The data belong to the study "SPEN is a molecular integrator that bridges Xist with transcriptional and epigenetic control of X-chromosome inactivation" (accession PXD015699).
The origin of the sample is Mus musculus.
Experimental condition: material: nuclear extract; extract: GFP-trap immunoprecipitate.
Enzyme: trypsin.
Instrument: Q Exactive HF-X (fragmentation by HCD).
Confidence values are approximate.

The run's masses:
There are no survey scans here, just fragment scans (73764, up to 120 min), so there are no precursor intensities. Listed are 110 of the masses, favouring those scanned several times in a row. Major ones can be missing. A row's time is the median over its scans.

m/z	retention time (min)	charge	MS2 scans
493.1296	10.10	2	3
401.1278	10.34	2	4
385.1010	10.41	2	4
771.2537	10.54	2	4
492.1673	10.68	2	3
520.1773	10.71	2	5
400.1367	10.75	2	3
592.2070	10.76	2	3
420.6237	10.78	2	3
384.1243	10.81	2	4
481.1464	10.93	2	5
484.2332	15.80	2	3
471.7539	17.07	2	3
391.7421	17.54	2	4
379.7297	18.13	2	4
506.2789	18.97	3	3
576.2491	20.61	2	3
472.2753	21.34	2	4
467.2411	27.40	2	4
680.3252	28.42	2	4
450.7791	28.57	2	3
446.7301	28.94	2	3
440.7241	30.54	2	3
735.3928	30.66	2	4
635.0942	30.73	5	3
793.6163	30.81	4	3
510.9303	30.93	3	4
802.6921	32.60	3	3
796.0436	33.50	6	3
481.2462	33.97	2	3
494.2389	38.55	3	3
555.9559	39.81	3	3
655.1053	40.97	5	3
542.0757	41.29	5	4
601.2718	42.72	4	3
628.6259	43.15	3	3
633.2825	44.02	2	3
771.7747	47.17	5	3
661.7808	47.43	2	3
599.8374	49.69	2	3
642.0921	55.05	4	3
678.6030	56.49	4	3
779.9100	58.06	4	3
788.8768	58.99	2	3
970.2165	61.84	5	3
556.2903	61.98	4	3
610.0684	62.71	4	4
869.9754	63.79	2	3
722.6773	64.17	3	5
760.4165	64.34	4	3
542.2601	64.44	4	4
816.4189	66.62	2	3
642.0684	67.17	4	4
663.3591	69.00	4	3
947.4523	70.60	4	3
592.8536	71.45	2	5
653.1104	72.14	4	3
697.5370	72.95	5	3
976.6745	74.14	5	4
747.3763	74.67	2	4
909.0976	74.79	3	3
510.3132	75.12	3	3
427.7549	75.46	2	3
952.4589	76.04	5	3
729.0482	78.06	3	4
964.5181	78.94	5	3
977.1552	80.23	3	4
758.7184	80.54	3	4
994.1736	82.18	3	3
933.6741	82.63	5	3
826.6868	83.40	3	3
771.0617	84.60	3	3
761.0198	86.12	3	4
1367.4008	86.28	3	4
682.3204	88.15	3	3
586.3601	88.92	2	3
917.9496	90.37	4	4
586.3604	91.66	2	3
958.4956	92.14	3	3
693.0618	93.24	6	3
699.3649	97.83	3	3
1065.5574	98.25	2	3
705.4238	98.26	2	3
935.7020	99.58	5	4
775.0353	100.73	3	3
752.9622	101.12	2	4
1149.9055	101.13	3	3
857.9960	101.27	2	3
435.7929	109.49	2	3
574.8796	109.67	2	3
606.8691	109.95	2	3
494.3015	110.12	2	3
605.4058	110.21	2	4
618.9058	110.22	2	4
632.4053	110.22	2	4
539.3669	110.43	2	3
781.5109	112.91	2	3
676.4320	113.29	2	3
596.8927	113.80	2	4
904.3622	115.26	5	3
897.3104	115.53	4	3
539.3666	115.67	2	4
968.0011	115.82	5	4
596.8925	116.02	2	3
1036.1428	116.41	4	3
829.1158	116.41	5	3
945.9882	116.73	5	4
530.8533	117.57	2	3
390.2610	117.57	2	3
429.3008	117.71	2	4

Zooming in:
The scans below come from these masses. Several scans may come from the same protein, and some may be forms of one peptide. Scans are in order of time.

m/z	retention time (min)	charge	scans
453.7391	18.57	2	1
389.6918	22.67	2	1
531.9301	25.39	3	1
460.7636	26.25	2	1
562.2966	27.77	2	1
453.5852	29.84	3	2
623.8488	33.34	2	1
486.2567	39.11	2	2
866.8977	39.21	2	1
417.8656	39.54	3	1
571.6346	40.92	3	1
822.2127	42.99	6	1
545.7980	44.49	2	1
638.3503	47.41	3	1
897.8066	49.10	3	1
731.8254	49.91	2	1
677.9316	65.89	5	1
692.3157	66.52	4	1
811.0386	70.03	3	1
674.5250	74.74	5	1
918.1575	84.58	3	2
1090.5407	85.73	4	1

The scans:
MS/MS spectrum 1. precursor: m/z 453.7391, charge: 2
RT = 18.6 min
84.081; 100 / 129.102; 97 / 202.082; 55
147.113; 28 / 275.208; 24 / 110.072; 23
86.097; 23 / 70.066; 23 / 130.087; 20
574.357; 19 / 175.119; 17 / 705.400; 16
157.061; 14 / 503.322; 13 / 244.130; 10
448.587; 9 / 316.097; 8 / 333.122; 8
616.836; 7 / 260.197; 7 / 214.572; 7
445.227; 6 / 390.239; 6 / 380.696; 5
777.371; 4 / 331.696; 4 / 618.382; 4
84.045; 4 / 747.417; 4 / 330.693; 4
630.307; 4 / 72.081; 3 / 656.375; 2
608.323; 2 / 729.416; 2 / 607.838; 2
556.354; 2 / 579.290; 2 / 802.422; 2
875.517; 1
Proposed sequence: SNMALDKK [high]
Protein: Lysine-rich nucleolar protein 1 (Knop1, Q9Z2Q2)
Assigned peaks: 84.08 -> imm K-NH3, 129.10 -> y1-H2O, 202.08 -> b2, 147.11 -> y1, 275.21 -> y2, 86.10 -> imm L/I, 130.09 -> y1-NH3, 574.36 -> y5, 705.40 -> y6, 503.32 -> y4, 316.10 -> b3-NH3, 333.12 -> b3, 445.23 -> precursor-NH3(2+), 390.24 -> y3, 556.35 -> y5-H2O, 802.42 -> y7-NH3

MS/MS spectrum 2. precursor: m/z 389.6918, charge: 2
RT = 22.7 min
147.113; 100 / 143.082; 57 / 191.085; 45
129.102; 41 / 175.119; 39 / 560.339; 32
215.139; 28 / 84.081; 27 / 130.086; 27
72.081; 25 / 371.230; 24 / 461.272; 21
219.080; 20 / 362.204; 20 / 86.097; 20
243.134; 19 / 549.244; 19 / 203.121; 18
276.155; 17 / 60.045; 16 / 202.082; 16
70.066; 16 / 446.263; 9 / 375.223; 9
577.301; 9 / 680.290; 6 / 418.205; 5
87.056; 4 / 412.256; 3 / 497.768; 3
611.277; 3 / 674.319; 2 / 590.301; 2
Compared with scan 1, the neutral mass is about 128.09 Da lighter. Shared peaks include scan 1's b2 and y1. Shifted by that mass: that scan's y4 to 375.22 (y3 here), y5 to 446.26 (y4 here), y6 to 577.30 (y5 here).
Proposed sequence: SNMALDK [fairly high]
Protein: Lysine-rich nucleolar protein 1 (Knop1, Q9Z2Q2)
Assigned peaks: 147.11 -> y1, 129.10 -> y1-H2O, 84.08 -> imm K-NH3, 130.09 -> y1-NH3, 86.10 -> imm L/I, 60.05 -> a1, 202.08 -> b2, 446.26 -> y4, 375.22 -> y3, 577.30 -> y5, 87.06 -> imm N, 674.32 -> y6-NH3

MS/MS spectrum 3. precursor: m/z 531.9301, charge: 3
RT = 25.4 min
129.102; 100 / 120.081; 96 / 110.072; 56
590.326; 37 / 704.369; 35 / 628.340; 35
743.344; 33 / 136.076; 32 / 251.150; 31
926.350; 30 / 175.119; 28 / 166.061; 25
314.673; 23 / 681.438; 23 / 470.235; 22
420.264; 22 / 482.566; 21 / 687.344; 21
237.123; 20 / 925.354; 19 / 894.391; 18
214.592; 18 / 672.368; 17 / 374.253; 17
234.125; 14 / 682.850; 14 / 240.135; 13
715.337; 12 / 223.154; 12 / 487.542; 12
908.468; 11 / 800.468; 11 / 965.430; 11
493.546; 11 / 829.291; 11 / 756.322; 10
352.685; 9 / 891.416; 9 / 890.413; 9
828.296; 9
Proposed sequence: YSHGAGLGFNSEARK [fairly high]
Protein: Lysine-rich nucleolar protein 1 (Knop1, Q9Z2Q2)
Assigned peaks: 129.10 -> y1-H2O, 120.08 -> imm F, 110.07 -> imm H, 590.33 -> y5, 704.37 -> y6, 743.34 -> b8, 136.08 -> imm Y, 687.34 -> y6-NH3, 374.25 -> y3, 715.34 -> b14-H2O(2+), 908.47 -> y8, 352.69 -> y6(2+), 891.42 -> y8-NH3, 890.41 -> b9

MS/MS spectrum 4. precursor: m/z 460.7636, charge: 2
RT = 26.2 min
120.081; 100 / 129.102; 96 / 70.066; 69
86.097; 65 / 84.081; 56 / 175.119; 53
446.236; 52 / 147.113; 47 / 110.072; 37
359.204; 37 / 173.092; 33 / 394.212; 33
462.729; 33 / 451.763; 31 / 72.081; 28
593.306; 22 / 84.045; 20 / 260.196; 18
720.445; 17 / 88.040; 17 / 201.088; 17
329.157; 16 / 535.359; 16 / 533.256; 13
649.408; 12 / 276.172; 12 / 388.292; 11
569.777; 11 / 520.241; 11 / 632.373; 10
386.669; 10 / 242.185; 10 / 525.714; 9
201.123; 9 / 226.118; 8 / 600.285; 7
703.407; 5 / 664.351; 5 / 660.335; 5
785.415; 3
Proposed sequence: EAANFKLK [high]
Protein: Signal recognition particle subunit SRP72 (Srp72, F8VQC1)
Assigned peaks: 120.08 -> imm F, 129.10 -> y1-H2O, 86.10 -> imm L/I, 84.08 -> imm K-NH3, 147.11 -> y1, 173.09 -> a2, 451.76 -> precursor-H2O(2+), 84.05 -> imm E-H2O, 260.20 -> y2, 720.45 -> y6, 201.09 -> b2, 535.36 -> y4, 649.41 -> y5, 388.29 -> y3, 632.37 -> y5-NH3, 703.41 -> y6-NH3
Looks chimeric with: LKQTENAFSPSR/3 at m/z 459.91, with 175.12 -> y1, 242.19 -> b2, 359.20 -> y3, 446.24 -> y4, 593.31 -> y5, 785.42 -> b7

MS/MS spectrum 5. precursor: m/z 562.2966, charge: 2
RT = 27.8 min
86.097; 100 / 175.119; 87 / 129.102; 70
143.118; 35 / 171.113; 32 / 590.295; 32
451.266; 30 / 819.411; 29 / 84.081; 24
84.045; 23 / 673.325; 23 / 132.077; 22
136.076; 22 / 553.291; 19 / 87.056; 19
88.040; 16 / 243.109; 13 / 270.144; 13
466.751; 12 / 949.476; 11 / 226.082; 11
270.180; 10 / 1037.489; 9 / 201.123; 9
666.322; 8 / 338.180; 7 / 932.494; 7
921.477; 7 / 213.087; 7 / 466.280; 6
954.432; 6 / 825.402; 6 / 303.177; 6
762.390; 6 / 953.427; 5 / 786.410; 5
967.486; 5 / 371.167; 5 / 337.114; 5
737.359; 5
Proposed sequence: SSLGGRDLYR [fairly high]
Protein: DBIRD complex subunit ZNF326 (Znf326, O88291)
Assigned peaks: 86.10 -> imm L/I, 175.12 -> y1, 143.12 -> int. LG-CO, 171.11 -> int. LG, 451.27 -> y3, 819.41 -> y7-NH3, 673.33 -> b7, 136.08 -> imm Y, 553.29 -> precursor-H2O(2+), 88.04 -> imm D, 270.14 -> b3-H2O, 466.75 -> y8-NH3(2+), 949.48 -> b9, 201.12 -> int. SL, 338.18 -> y2, 932.49 -> y8-NH3, 921.48 -> a9, 762.39 -> y6-NH3, 786.41 -> b8

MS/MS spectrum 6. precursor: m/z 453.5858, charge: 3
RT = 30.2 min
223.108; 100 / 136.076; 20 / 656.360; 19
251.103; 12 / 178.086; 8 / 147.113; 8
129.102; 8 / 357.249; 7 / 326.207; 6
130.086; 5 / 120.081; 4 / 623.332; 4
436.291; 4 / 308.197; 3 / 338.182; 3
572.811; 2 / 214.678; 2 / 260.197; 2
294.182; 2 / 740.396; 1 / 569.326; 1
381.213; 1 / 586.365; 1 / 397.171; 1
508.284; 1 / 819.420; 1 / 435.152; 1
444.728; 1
Proposed sequence: LTEIRHEVSFK [fairly high]
Protein: Zinc finger MYM-type protein 2 (Zmym2, Q9CU65)
Assigned peaks: 147.11 -> y1, 129.10 -> y1-H2O, 130.09 -> y1-NH3, 120.08 -> imm F, 623.33 -> y10(2+), 572.81 -> y9(2+), 294.18 -> y2, 381.21 -> y3, 508.28 -> y8(2+)

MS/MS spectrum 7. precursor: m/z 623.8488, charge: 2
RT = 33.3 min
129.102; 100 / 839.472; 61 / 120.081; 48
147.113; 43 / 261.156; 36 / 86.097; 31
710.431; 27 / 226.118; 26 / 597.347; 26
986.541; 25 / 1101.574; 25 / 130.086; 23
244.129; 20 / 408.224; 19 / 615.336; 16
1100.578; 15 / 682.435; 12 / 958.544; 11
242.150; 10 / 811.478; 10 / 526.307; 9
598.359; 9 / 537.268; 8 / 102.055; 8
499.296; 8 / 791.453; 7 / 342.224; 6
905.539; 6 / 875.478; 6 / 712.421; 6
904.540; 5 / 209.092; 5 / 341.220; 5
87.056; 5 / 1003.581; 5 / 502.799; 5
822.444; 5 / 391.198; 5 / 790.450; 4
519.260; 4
Proposed sequence: RQLQAIEFNK [high]
Protein: Signal recognition particle subunit SRP72 (Srp72, F8VQC1)
Assigned peaks: 129.10 -> y1-H2O, 839.47 -> b7, 120.08 -> imm F, 147.11 -> y1, 261.16 -> y2, 86.10 -> imm L/I, 710.43 -> b6, 597.35 -> b5, 986.54 -> b8, 130.09 -> y1-NH3, 244.13 -> y2-NH3, 408.22 -> y3, 615.34 -> precursor-NH3(2+), 1100.58 -> b9, 682.44 -> a6, 958.54 -> a8, 242.15 -> int. QL, 811.48 -> a7, 526.31 -> b4, 537.27 -> y4, 102.06 -> imm E, 87.06 -> imm N, 822.44 -> b7-NH3, 391.20 -> y3-NH3, 519.26 -> y4-H2O

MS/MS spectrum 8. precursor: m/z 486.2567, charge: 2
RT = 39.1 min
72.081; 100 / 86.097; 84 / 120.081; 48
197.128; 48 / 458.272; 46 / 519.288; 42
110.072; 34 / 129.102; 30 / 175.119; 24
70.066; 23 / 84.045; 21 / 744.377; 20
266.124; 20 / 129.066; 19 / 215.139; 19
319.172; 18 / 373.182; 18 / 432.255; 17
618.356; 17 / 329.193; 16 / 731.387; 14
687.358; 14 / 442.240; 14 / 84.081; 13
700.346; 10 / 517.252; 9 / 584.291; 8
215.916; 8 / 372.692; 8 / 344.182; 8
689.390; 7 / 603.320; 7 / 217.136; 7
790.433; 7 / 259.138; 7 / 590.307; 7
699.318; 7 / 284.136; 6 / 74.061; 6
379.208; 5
Proposed sequence: AGVGPFNPGR [high]
Protein: Zinc finger MYM-type protein 2 (Zmym2, Q9CU65)
Assigned peaks: 72.08 -> imm V, 120.08 -> imm F, 175.12 -> y1, 70.07 -> imm P, 744.38 -> y7, 129.07 -> b2, 329.19 -> y3, 687.36 -> y6, 372.69 -> y7(2+), 344.18 -> y6(2+), 590.31 -> y5
Looks chimeric with: VAGKPVLTAVSGVTR/3 at m/z 485.63, with 432.26 -> y4, 519.29 -> y5, 618.36 -> y6, 689.39 -> y7

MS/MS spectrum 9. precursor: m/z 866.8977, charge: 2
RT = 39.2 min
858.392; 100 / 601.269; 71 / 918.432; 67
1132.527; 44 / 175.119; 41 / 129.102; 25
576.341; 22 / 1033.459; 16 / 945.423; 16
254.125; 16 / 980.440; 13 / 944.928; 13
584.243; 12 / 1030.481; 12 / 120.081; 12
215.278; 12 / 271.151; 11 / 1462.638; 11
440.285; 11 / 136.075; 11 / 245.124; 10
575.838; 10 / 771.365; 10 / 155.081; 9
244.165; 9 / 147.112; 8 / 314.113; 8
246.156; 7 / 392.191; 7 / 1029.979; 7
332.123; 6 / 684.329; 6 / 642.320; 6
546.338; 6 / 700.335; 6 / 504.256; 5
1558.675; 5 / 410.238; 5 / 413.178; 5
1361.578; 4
Proposed sequence: NRTNDVDFSSSTFSR [high]
Protein: Zinc finger MYM-type protein 2 (Zmym2, Q9CU65)
Assigned peaks: 858.39 -> precursor-NH3(2+), 601.27 -> b5, 918.43 -> y8, 1132.53 -> y10, 175.12 -> y1, 1033.46 -> y9, 254.13 -> b2-NH3, 584.24 -> b5-NH3, 120.08 -> imm F, 271.15 -> b2, 1462.64 -> y13, 245.12 -> y2-NH3, 771.37 -> y7, 392.19 -> y3-NH3, 684.33 -> y6, 700.34 -> b6, 1558.68 -> b14

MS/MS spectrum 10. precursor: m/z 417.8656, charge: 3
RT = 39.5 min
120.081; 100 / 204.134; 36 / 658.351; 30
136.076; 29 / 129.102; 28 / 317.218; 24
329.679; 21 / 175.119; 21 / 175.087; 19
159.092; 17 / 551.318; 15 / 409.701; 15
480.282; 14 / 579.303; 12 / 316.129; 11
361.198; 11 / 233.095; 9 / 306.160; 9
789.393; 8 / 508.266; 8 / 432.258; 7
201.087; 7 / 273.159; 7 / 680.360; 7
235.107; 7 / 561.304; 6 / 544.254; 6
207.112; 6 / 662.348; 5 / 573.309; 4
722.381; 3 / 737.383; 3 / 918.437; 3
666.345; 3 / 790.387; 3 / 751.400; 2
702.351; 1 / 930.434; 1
Proposed sequence: FWEMPEKER [high]
Protein: ESF1 homolog (Esf1, Q3V1V3)
Assigned peaks: 120.08 -> imm F, 658.35 -> y5, 329.68 -> y5(2+), 175.12 -> y1, 159.09 -> imm W, 316.13 -> int. WE, 306.16 -> a2, 789.39 -> y6, 432.26 -> y3, 561.30 -> y4, 544.25 -> y8-NH3(2+), 918.44 -> y7
Looks chimeric with: MKEIAEAYLGK/3 at m/z 418.23, with 204.13 -> y2, 317.22 -> y3, 480.28 -> y4, 551.32 -> y5, 573.31 -> b5, 680.36 -> y6, 702.35 -> b6, 751.40 -> y7

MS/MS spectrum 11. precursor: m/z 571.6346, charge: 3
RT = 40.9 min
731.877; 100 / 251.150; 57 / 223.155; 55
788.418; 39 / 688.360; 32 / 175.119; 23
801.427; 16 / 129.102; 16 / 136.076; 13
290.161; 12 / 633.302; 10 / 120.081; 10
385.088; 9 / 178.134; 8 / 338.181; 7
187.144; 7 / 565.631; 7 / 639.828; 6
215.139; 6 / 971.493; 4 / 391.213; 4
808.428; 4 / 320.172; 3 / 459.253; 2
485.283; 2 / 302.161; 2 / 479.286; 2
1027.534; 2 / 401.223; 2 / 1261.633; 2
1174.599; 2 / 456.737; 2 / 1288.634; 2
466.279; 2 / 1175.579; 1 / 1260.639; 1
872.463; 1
Proposed sequence: HLSPSFSRPPSMTIR [fairly high]
Protein: Lysine-rich nucleolar protein 1 (Knop1, Q9Z2Q2)
Assigned peaks: 731.88 -> y13(2+), 251.15 -> b2, 223.16 -> a2, 788.42 -> y14(2+), 688.36 -> y12(2+), 175.12 -> y1, 801.43 -> y7, 120.08 -> imm F, 338.18 -> b3, 187.14 -> int. TI-CO, 565.63 -> precursor-H2O(3+), 639.83 -> y11(2+), 215.14 -> int. TI, 320.17 -> b3-H2O, 1027.53 -> y9-NH3, 1261.63 -> y11-NH3, 1174.60 -> y10-NH3, 456.74 -> b8(2+), 1260.64 -> y11-H2O

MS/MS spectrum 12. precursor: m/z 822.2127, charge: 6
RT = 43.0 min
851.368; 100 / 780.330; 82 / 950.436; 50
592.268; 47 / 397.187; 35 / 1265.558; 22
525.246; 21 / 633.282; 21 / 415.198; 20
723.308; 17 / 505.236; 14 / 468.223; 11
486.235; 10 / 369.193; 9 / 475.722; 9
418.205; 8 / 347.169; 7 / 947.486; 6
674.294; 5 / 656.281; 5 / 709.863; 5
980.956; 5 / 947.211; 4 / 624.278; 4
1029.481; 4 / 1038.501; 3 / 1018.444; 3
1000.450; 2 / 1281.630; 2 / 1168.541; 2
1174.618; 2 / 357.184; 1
Proposed sequence: unassigned

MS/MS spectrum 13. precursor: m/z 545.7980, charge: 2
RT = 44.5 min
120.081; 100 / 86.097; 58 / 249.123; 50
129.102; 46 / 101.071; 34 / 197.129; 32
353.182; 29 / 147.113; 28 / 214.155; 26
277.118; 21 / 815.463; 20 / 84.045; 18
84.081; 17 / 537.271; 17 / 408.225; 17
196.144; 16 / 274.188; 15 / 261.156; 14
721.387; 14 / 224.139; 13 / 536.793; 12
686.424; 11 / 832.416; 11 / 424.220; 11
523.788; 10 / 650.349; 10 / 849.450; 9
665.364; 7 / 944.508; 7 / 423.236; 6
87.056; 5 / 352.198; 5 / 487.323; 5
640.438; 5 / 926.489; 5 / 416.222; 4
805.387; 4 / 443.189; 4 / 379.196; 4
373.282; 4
Compared with scan 7, this peptide measures about 156.10 Da lighter. Shared peaks include that scan's y1, y2, y3 and y4.
Proposed sequence: QLQAIEFNK [high]
Protein: Signal recognition particle subunit SRP72 (Srp72, F8VQC1)
Assigned peaks: 120.08 -> imm F, 86.10 -> imm L/I, 129.10 -> y1-H2O, 101.07 -> a1, 353.18 -> b3-NH3, 147.11 -> y1, 214.16 -> a2, 84.05 -> imm E-H2O, 84.08 -> imm K-NH3, 537.27 -> y4, 408.23 -> y3, 261.16 -> y2, 721.39 -> y6, 224.14 -> b2-H2O, 536.79 -> precursor-H2O(2+), 832.42 -> y7-NH3, 424.22 -> b4-NH3, 650.35 -> y5, 849.45 -> y7, 665.36 -> b6-H2O, 944.51 -> y8-H2O, 423.24 -> b4-H2O, 87.06 -> imm N, 352.20 -> b3-H2O, 416.22 -> y7-H2O(2+)
Looks chimeric with: FEEAQNILK/2 at m/z 546.29, with 277.12 -> b2, 373.28 -> y3, 487.32 -> y4, 686.42 -> y6, 815.46 -> y7

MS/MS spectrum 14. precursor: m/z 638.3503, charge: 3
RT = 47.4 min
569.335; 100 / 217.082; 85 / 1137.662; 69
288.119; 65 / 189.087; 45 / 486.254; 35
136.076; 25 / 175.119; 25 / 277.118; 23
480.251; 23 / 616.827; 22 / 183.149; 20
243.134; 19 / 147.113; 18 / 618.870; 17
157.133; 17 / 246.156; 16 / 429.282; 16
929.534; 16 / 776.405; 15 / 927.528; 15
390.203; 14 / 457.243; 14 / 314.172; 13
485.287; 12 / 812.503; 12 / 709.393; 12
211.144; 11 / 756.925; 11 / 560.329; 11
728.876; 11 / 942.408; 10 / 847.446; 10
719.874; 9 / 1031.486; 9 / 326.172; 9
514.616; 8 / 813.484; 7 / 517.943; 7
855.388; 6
Proposed sequence: SEALEFVPIDSPKAPGKK [high]
Protein: Lysine-rich nucleolar protein 1 (Knop1, Q9Z2Q2)
Assigned peaks: 569.34 -> y11(2+), 217.08 -> b2, 1137.66 -> y11, 288.12 -> b3, 189.09 -> a2, 277.12 -> int. EF, 183.15 -> int. PI-CO, 243.13 -> int. LE, 147.11 -> y1, 618.87 -> y12(2+), 429.28 -> y4, 927.53 -> y9, 390.20 -> int. LEF, 314.17 -> int. EAL, 812.50 -> y8, 211.14 -> int. PI, 756.93 -> y14(2+), 560.33 -> y11-H2O(2+), 326.17 -> int. PID

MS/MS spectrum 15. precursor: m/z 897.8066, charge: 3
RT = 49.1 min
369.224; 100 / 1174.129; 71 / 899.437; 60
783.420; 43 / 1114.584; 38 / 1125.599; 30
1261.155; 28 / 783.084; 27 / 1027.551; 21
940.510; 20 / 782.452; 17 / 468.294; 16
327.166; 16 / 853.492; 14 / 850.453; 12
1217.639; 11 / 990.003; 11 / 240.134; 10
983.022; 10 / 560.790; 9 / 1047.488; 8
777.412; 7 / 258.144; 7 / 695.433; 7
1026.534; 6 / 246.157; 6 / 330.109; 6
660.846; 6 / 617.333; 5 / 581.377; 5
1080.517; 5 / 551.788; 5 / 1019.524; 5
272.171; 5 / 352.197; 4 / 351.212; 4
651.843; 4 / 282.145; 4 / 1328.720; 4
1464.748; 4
Proposed sequence: AVSSPPTSPRPGSAATISSSASNIVPPR [high]
Protein: Signal recognition particle subunit SRP72 (Srp72, F8VQC1)
Assigned peaks: 369.22 -> y3, 1174.13 -> y24(2+), 1114.58 -> y11, 1125.60 -> y23(2+), 1261.16 -> y26(2+), 1027.55 -> y10, 940.51 -> y9, 782.45 -> y7, 468.29 -> y4, 327.17 -> b4-H2O, 853.49 -> y8, 1217.64 -> y25(2+), 990.00 -> b22-H2O(2+), 240.13 -> b3-H2O, 983.02 -> y20(2+), 258.14 -> b3, 1026.53 -> y21(2+), 581.38 -> y5, 272.17 -> y2, 352.20 -> y3-NH3, 351.21 -> y3-H2O, 282.15 -> int. SPP, 1328.72 -> y13, 1464.75 -> b16

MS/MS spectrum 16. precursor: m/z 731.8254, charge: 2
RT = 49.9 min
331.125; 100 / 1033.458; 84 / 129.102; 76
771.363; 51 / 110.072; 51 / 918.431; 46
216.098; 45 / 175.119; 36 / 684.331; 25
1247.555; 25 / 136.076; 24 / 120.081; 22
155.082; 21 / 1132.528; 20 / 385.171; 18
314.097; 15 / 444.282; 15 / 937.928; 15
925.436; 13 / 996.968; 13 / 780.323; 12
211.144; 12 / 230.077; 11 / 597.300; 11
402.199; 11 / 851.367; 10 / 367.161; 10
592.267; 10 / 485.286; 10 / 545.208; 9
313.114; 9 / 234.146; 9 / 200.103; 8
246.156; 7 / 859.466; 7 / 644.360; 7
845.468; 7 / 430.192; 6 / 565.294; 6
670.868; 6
Compared with scan 9, this peptide measures about 270.14 Da lighter. Recurring here: that scan's y1, y6, y7, y8, y9 and y10. Moved by the same mass: scan 9's b5 to 331.13 (b3 here), b6 to 430.19 (b4 here).
Proposed sequence: TNDVDFSSSTFSR [high]
Protein: Zinc finger MYM-type protein 2 (Zmym2, Q9CU65)
Assigned peaks: 331.13 -> b3, 1033.46 -> y9, 771.36 -> y7, 918.43 -> y8, 216.10 -> b2, 175.12 -> y1, 684.33 -> y6, 1247.56 -> y11, 120.08 -> imm F, 1132.53 -> y10, 314.10 -> b3-NH3, 230.08 -> int. ND, 597.30 -> y5, 402.20 -> a4, 313.11 -> b3-H2O, 430.19 -> b4

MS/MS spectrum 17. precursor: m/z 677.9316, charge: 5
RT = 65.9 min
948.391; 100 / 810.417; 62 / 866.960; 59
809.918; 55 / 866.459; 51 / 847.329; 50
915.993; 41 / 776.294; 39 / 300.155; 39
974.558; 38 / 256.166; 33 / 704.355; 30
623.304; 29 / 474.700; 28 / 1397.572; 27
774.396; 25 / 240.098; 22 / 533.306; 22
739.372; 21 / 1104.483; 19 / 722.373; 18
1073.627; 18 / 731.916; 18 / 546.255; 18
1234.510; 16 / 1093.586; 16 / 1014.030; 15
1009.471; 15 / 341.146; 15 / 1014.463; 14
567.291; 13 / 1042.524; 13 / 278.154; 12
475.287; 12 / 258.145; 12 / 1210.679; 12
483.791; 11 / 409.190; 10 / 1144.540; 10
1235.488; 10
Proposed sequence: QQTLNHPEAYKIIEKDIMEGVTADDHMMK [fairly high]
Protein: DBIRD complex subunit ZNF326 (Znf326, O88291)
Assigned peaks: 948.39 -> y8, 847.33 -> y7, 776.29 -> y6, 704.36 -> b6-H2O, 474.70 -> y8(2+), 240.10 -> b2-NH3, 1104.48 -> y10, 546.26 -> y4, 341.15 -> b3-NH3, 567.29 -> b5-H2O, 278.15 -> y2, 258.15 -> int. GVT, 409.19 -> y3
Looks chimeric with: AEVIMNYHVGETVLSLQK/3 at m/z 677.69, with 300.16 -> b3, 475.29 -> y4, 974.56 -> y9, 1073.63 -> y10, 1210.68 -> y11

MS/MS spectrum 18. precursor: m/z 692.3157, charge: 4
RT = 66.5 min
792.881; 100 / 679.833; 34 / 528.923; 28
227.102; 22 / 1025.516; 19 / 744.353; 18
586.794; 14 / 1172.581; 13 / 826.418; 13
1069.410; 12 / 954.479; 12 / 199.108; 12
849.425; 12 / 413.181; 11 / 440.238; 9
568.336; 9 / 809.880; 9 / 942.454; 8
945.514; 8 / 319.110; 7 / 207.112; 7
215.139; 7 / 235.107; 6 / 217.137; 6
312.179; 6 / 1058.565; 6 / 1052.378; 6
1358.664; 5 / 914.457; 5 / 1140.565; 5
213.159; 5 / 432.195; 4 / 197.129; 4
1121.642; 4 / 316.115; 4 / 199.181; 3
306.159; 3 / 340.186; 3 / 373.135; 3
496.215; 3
Proposed sequence: YAFNEEEGELPEWFAQEEKQHR [high]
Protein: pre-rRNA 2'-O-ribose RNA methyltransferase FTSJ3 (Ftsj3, Q9DBE9)
Assigned peaks: 792.88 -> y12(2+), 679.83 -> y10(2+), 528.92 -> y12(3+), 227.10 -> int. PE, 1025.52 -> y8, 744.35 -> y11(2+), 586.79 -> y9(2+), 1172.58 -> y9, 826.42 -> y6, 1069.41 -> b9, 954.48 -> y7, 199.11 -> int. PE-CO, 849.43 -> y13(2+), 413.18 -> int. PEW, 440.24 -> y3, 568.34 -> y4, 942.45 -> y15(2+), 207.11 -> a2, 235.11 -> b2, 312.18 -> y2, 1052.38 -> b9-NH3, 1358.66 -> y10, 316.12 -> int. EEG, 340.19 -> y5-H2O(2+), 373.14 -> int. NEE, 496.22 -> b4

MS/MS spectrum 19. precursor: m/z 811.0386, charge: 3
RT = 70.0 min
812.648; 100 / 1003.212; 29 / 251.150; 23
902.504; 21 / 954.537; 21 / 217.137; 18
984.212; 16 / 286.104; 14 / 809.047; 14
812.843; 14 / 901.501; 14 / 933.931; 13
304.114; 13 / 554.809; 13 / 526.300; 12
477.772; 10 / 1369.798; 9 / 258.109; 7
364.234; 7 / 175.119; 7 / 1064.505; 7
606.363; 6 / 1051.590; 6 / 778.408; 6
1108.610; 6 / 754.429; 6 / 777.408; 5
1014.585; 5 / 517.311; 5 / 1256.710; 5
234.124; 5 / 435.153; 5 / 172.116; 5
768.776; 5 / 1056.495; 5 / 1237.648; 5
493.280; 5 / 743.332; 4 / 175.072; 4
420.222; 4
Proposed sequence: SSEMLQQSLQQDYDRAMSWK [fairly high]
Protein: Lysine-rich nucleolar protein 1 (Knop1, Q9Z2Q2)
Assigned peaks: 286.10 -> b3-H2O, 933.93 -> y15-NH3(2+), 304.11 -> b3, 1064.51 -> y17(2+), 778.41 -> y6, 435.15 -> b4, 1056.50 -> y8, 175.07 -> b2, 420.22 -> y3

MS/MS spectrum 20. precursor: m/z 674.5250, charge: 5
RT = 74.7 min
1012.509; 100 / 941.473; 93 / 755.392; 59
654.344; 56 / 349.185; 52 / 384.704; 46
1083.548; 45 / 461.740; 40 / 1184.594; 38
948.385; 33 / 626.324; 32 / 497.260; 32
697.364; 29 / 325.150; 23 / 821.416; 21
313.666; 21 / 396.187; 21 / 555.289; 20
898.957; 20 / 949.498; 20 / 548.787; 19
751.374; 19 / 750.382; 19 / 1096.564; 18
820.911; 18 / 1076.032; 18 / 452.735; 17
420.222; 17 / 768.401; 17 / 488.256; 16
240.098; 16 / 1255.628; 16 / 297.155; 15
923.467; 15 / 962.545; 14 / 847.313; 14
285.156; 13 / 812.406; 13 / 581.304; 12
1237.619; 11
Proposed sequence: (pyro)-QQTLNHPEAYKIIEKDIMEGVTADDHMMK [low]
Protein: DBIRD complex subunit ZNF326 (Znf326, O88291), if the peptide is right
Assigned peaks: 948.39 -> y8, 240.10 -> b2
Looks chimeric with: QAAAAAAAAAATAAWTGTTFTK/3 at m/z 675.01, with 555.29 -> b7, 626.32 -> b8, 654.34 -> y6, 697.36 -> b9, 755.39 -> y7, 768.40 -> b10, 941.47 -> y8, 1012.51 -> y9, 1083.55 -> y10, 1184.59 -> y11, 1255.63 -> y12

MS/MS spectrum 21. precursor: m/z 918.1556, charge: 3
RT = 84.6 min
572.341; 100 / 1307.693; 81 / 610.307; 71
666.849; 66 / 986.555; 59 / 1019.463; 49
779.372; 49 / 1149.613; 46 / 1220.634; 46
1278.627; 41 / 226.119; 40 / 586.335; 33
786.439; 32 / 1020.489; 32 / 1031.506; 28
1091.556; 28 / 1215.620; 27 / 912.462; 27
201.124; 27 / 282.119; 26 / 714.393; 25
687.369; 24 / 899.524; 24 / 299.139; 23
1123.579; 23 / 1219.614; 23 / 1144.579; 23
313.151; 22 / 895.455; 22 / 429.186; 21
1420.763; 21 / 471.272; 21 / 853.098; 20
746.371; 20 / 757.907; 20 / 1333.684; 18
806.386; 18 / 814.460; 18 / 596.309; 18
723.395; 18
Proposed sequence: (pyro)-QNSKDIHTLAQLISAYSLVDPEKAK [high]
Protein: Signal recognition particle subunit SRP72 (Srp72, F8VQC1)
Assigned peaks: 572.34 -> y5, 1307.69 -> y12, 610.31 -> b11(2+), 666.85 -> b12(2+), 986.56 -> y9, 1149.61 -> y10, 1220.63 -> y11, 786.44 -> y7, 1091.56 -> b10, 201.12 -> y2-NH3, 714.39 -> b13-H2O(2+), 687.37 -> y6, 899.52 -> y8, 1219.61 -> b11, 1420.76 -> y13, 757.91 -> b14-H2O(2+), 806.39 -> b7, 723.40 -> b13(2+)

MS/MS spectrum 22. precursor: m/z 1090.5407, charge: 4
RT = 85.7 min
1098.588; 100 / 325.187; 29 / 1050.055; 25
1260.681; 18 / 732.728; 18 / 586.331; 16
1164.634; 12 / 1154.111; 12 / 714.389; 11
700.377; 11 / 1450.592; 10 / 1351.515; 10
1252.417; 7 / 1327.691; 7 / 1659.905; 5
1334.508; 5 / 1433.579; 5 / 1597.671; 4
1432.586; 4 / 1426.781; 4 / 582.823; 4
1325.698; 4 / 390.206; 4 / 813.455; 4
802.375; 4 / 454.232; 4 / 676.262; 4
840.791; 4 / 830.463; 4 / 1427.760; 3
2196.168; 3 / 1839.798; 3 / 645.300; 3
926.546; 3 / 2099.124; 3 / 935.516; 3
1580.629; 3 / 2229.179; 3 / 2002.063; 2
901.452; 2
Proposed sequence: FQNSSVEDDDDVVFIEPVQPPPSSAPLVADQRPITFTSSK [low]
Protein: Zinc finger MYM-type protein 2 (Zmym2, Q9CU65), if the peptide is right
Assigned peaks: 1098.59 -> y21(2+), 325.19 -> int. PVQ, 1050.06 -> y20(2+), 1260.68 -> y24(2+), 732.73 -> y21(3+), 1164.63 -> y10, 1154.11 -> y22-NH3(2+), 700.38 -> y20(3+), 1450.59 -> b13, 1351.52 -> b12, 1659.91 -> y15, 1334.51 -> b12-NH3, 1433.58 -> b13-NH3, 1597.67 -> b14, 1432.59 -> b13-H2O, 582.82 -> y10(2+), 390.21 -> int. FIE, 454.23 -> int. EPVQ, 840.79 -> y24(3+), 830.46 -> y15(2+), 2196.17 -> y21, 1839.80 -> b16, 645.30 -> b6-H2O, 2099.12 -> y20, 1580.63 -> b14-NH3, 2002.06 -> y19

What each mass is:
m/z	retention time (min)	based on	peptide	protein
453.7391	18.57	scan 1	SNMALDKK	Knop1
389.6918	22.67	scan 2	SNMALDK	Knop1
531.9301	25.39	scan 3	YSHGAGLGFNSEARK	Knop1
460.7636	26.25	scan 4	EAANFKLK	Srp72
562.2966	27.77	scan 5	SSLGGRDLYR	Znf326
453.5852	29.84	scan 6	LTEIRHEVSFK	Zmym2
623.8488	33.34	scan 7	RQLQAIEFNK	Srp72
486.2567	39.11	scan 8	AGVGPFNPGR	Zmym2
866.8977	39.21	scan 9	NRTNDVDFSSSTFSR	Zmym2
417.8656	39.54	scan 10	FWEMPEKER	Esf1
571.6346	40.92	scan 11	HLSPSFSRPPSMTIR	Knop1
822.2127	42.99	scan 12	no label	-
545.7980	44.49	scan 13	QLQAIEFNK	Srp72
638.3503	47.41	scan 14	SEALEFVPIDSPKAPGKK	Knop1
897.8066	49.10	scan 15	AVSSPPTSPRPGSAATISSSASNIVPPR	Srp72
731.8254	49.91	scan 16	TNDVDFSSSTFSR	Zmym2
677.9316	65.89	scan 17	QQTLNHPEAYKIIEKDIMEGVTADDHMMK	Znf326
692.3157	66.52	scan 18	YAFNEEEGELPEWFAQEEKQHR	Ftsj3
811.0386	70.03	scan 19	SSEMLQQSLQQDYDRAMSWK	Knop1
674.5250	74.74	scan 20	(pyro)-QQTLNHPEAYKIIEKDIMEGVTADDHMMK (uncertain)	Znf326, if the peptide is right
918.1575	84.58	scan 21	(pyro)-QNSKDIHTLAQLISAYSLVDPEKAK	Srp72
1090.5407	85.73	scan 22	FQNSSVEDDDDVVFIEPVQPPPSSAPLVADQRPITFTSSK (uncertain)	Zmym2, if the peptide is right

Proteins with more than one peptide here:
- Scans 1, 2, 3, 11, 14 and 19: 6 peptides of Lysine-rich nucleolar protein 1 (Knop1, Q9Z2Q2). These scans cover residues 251-268 and 405-462 of its 478 residues.
- Scans 4, 7, 13, 15 and 21: 5 peptides of Signal recognition particle subunit SRP72 (Srp72, F8VQC1). These scans cover residues 301-310, 452-459, 476-500 and 618-645 of its 671 residues.
- Scans 5 and 17: 2 peptides of DBIRD complex subunit ZNF326 (Znf326, O88291). These scans cover residues 81-90 and 373-401 of its 580 residues. Scan 20 may belong here too.
- Scans 6, 8, 9 and 16: 4 peptides of Zinc finger MYM-type protein 2 (Zmym2, Q9CU65). These scans cover residues 148-162, 254-263 and 430-440 of its 1376 residues. Scan 22 may belong here too.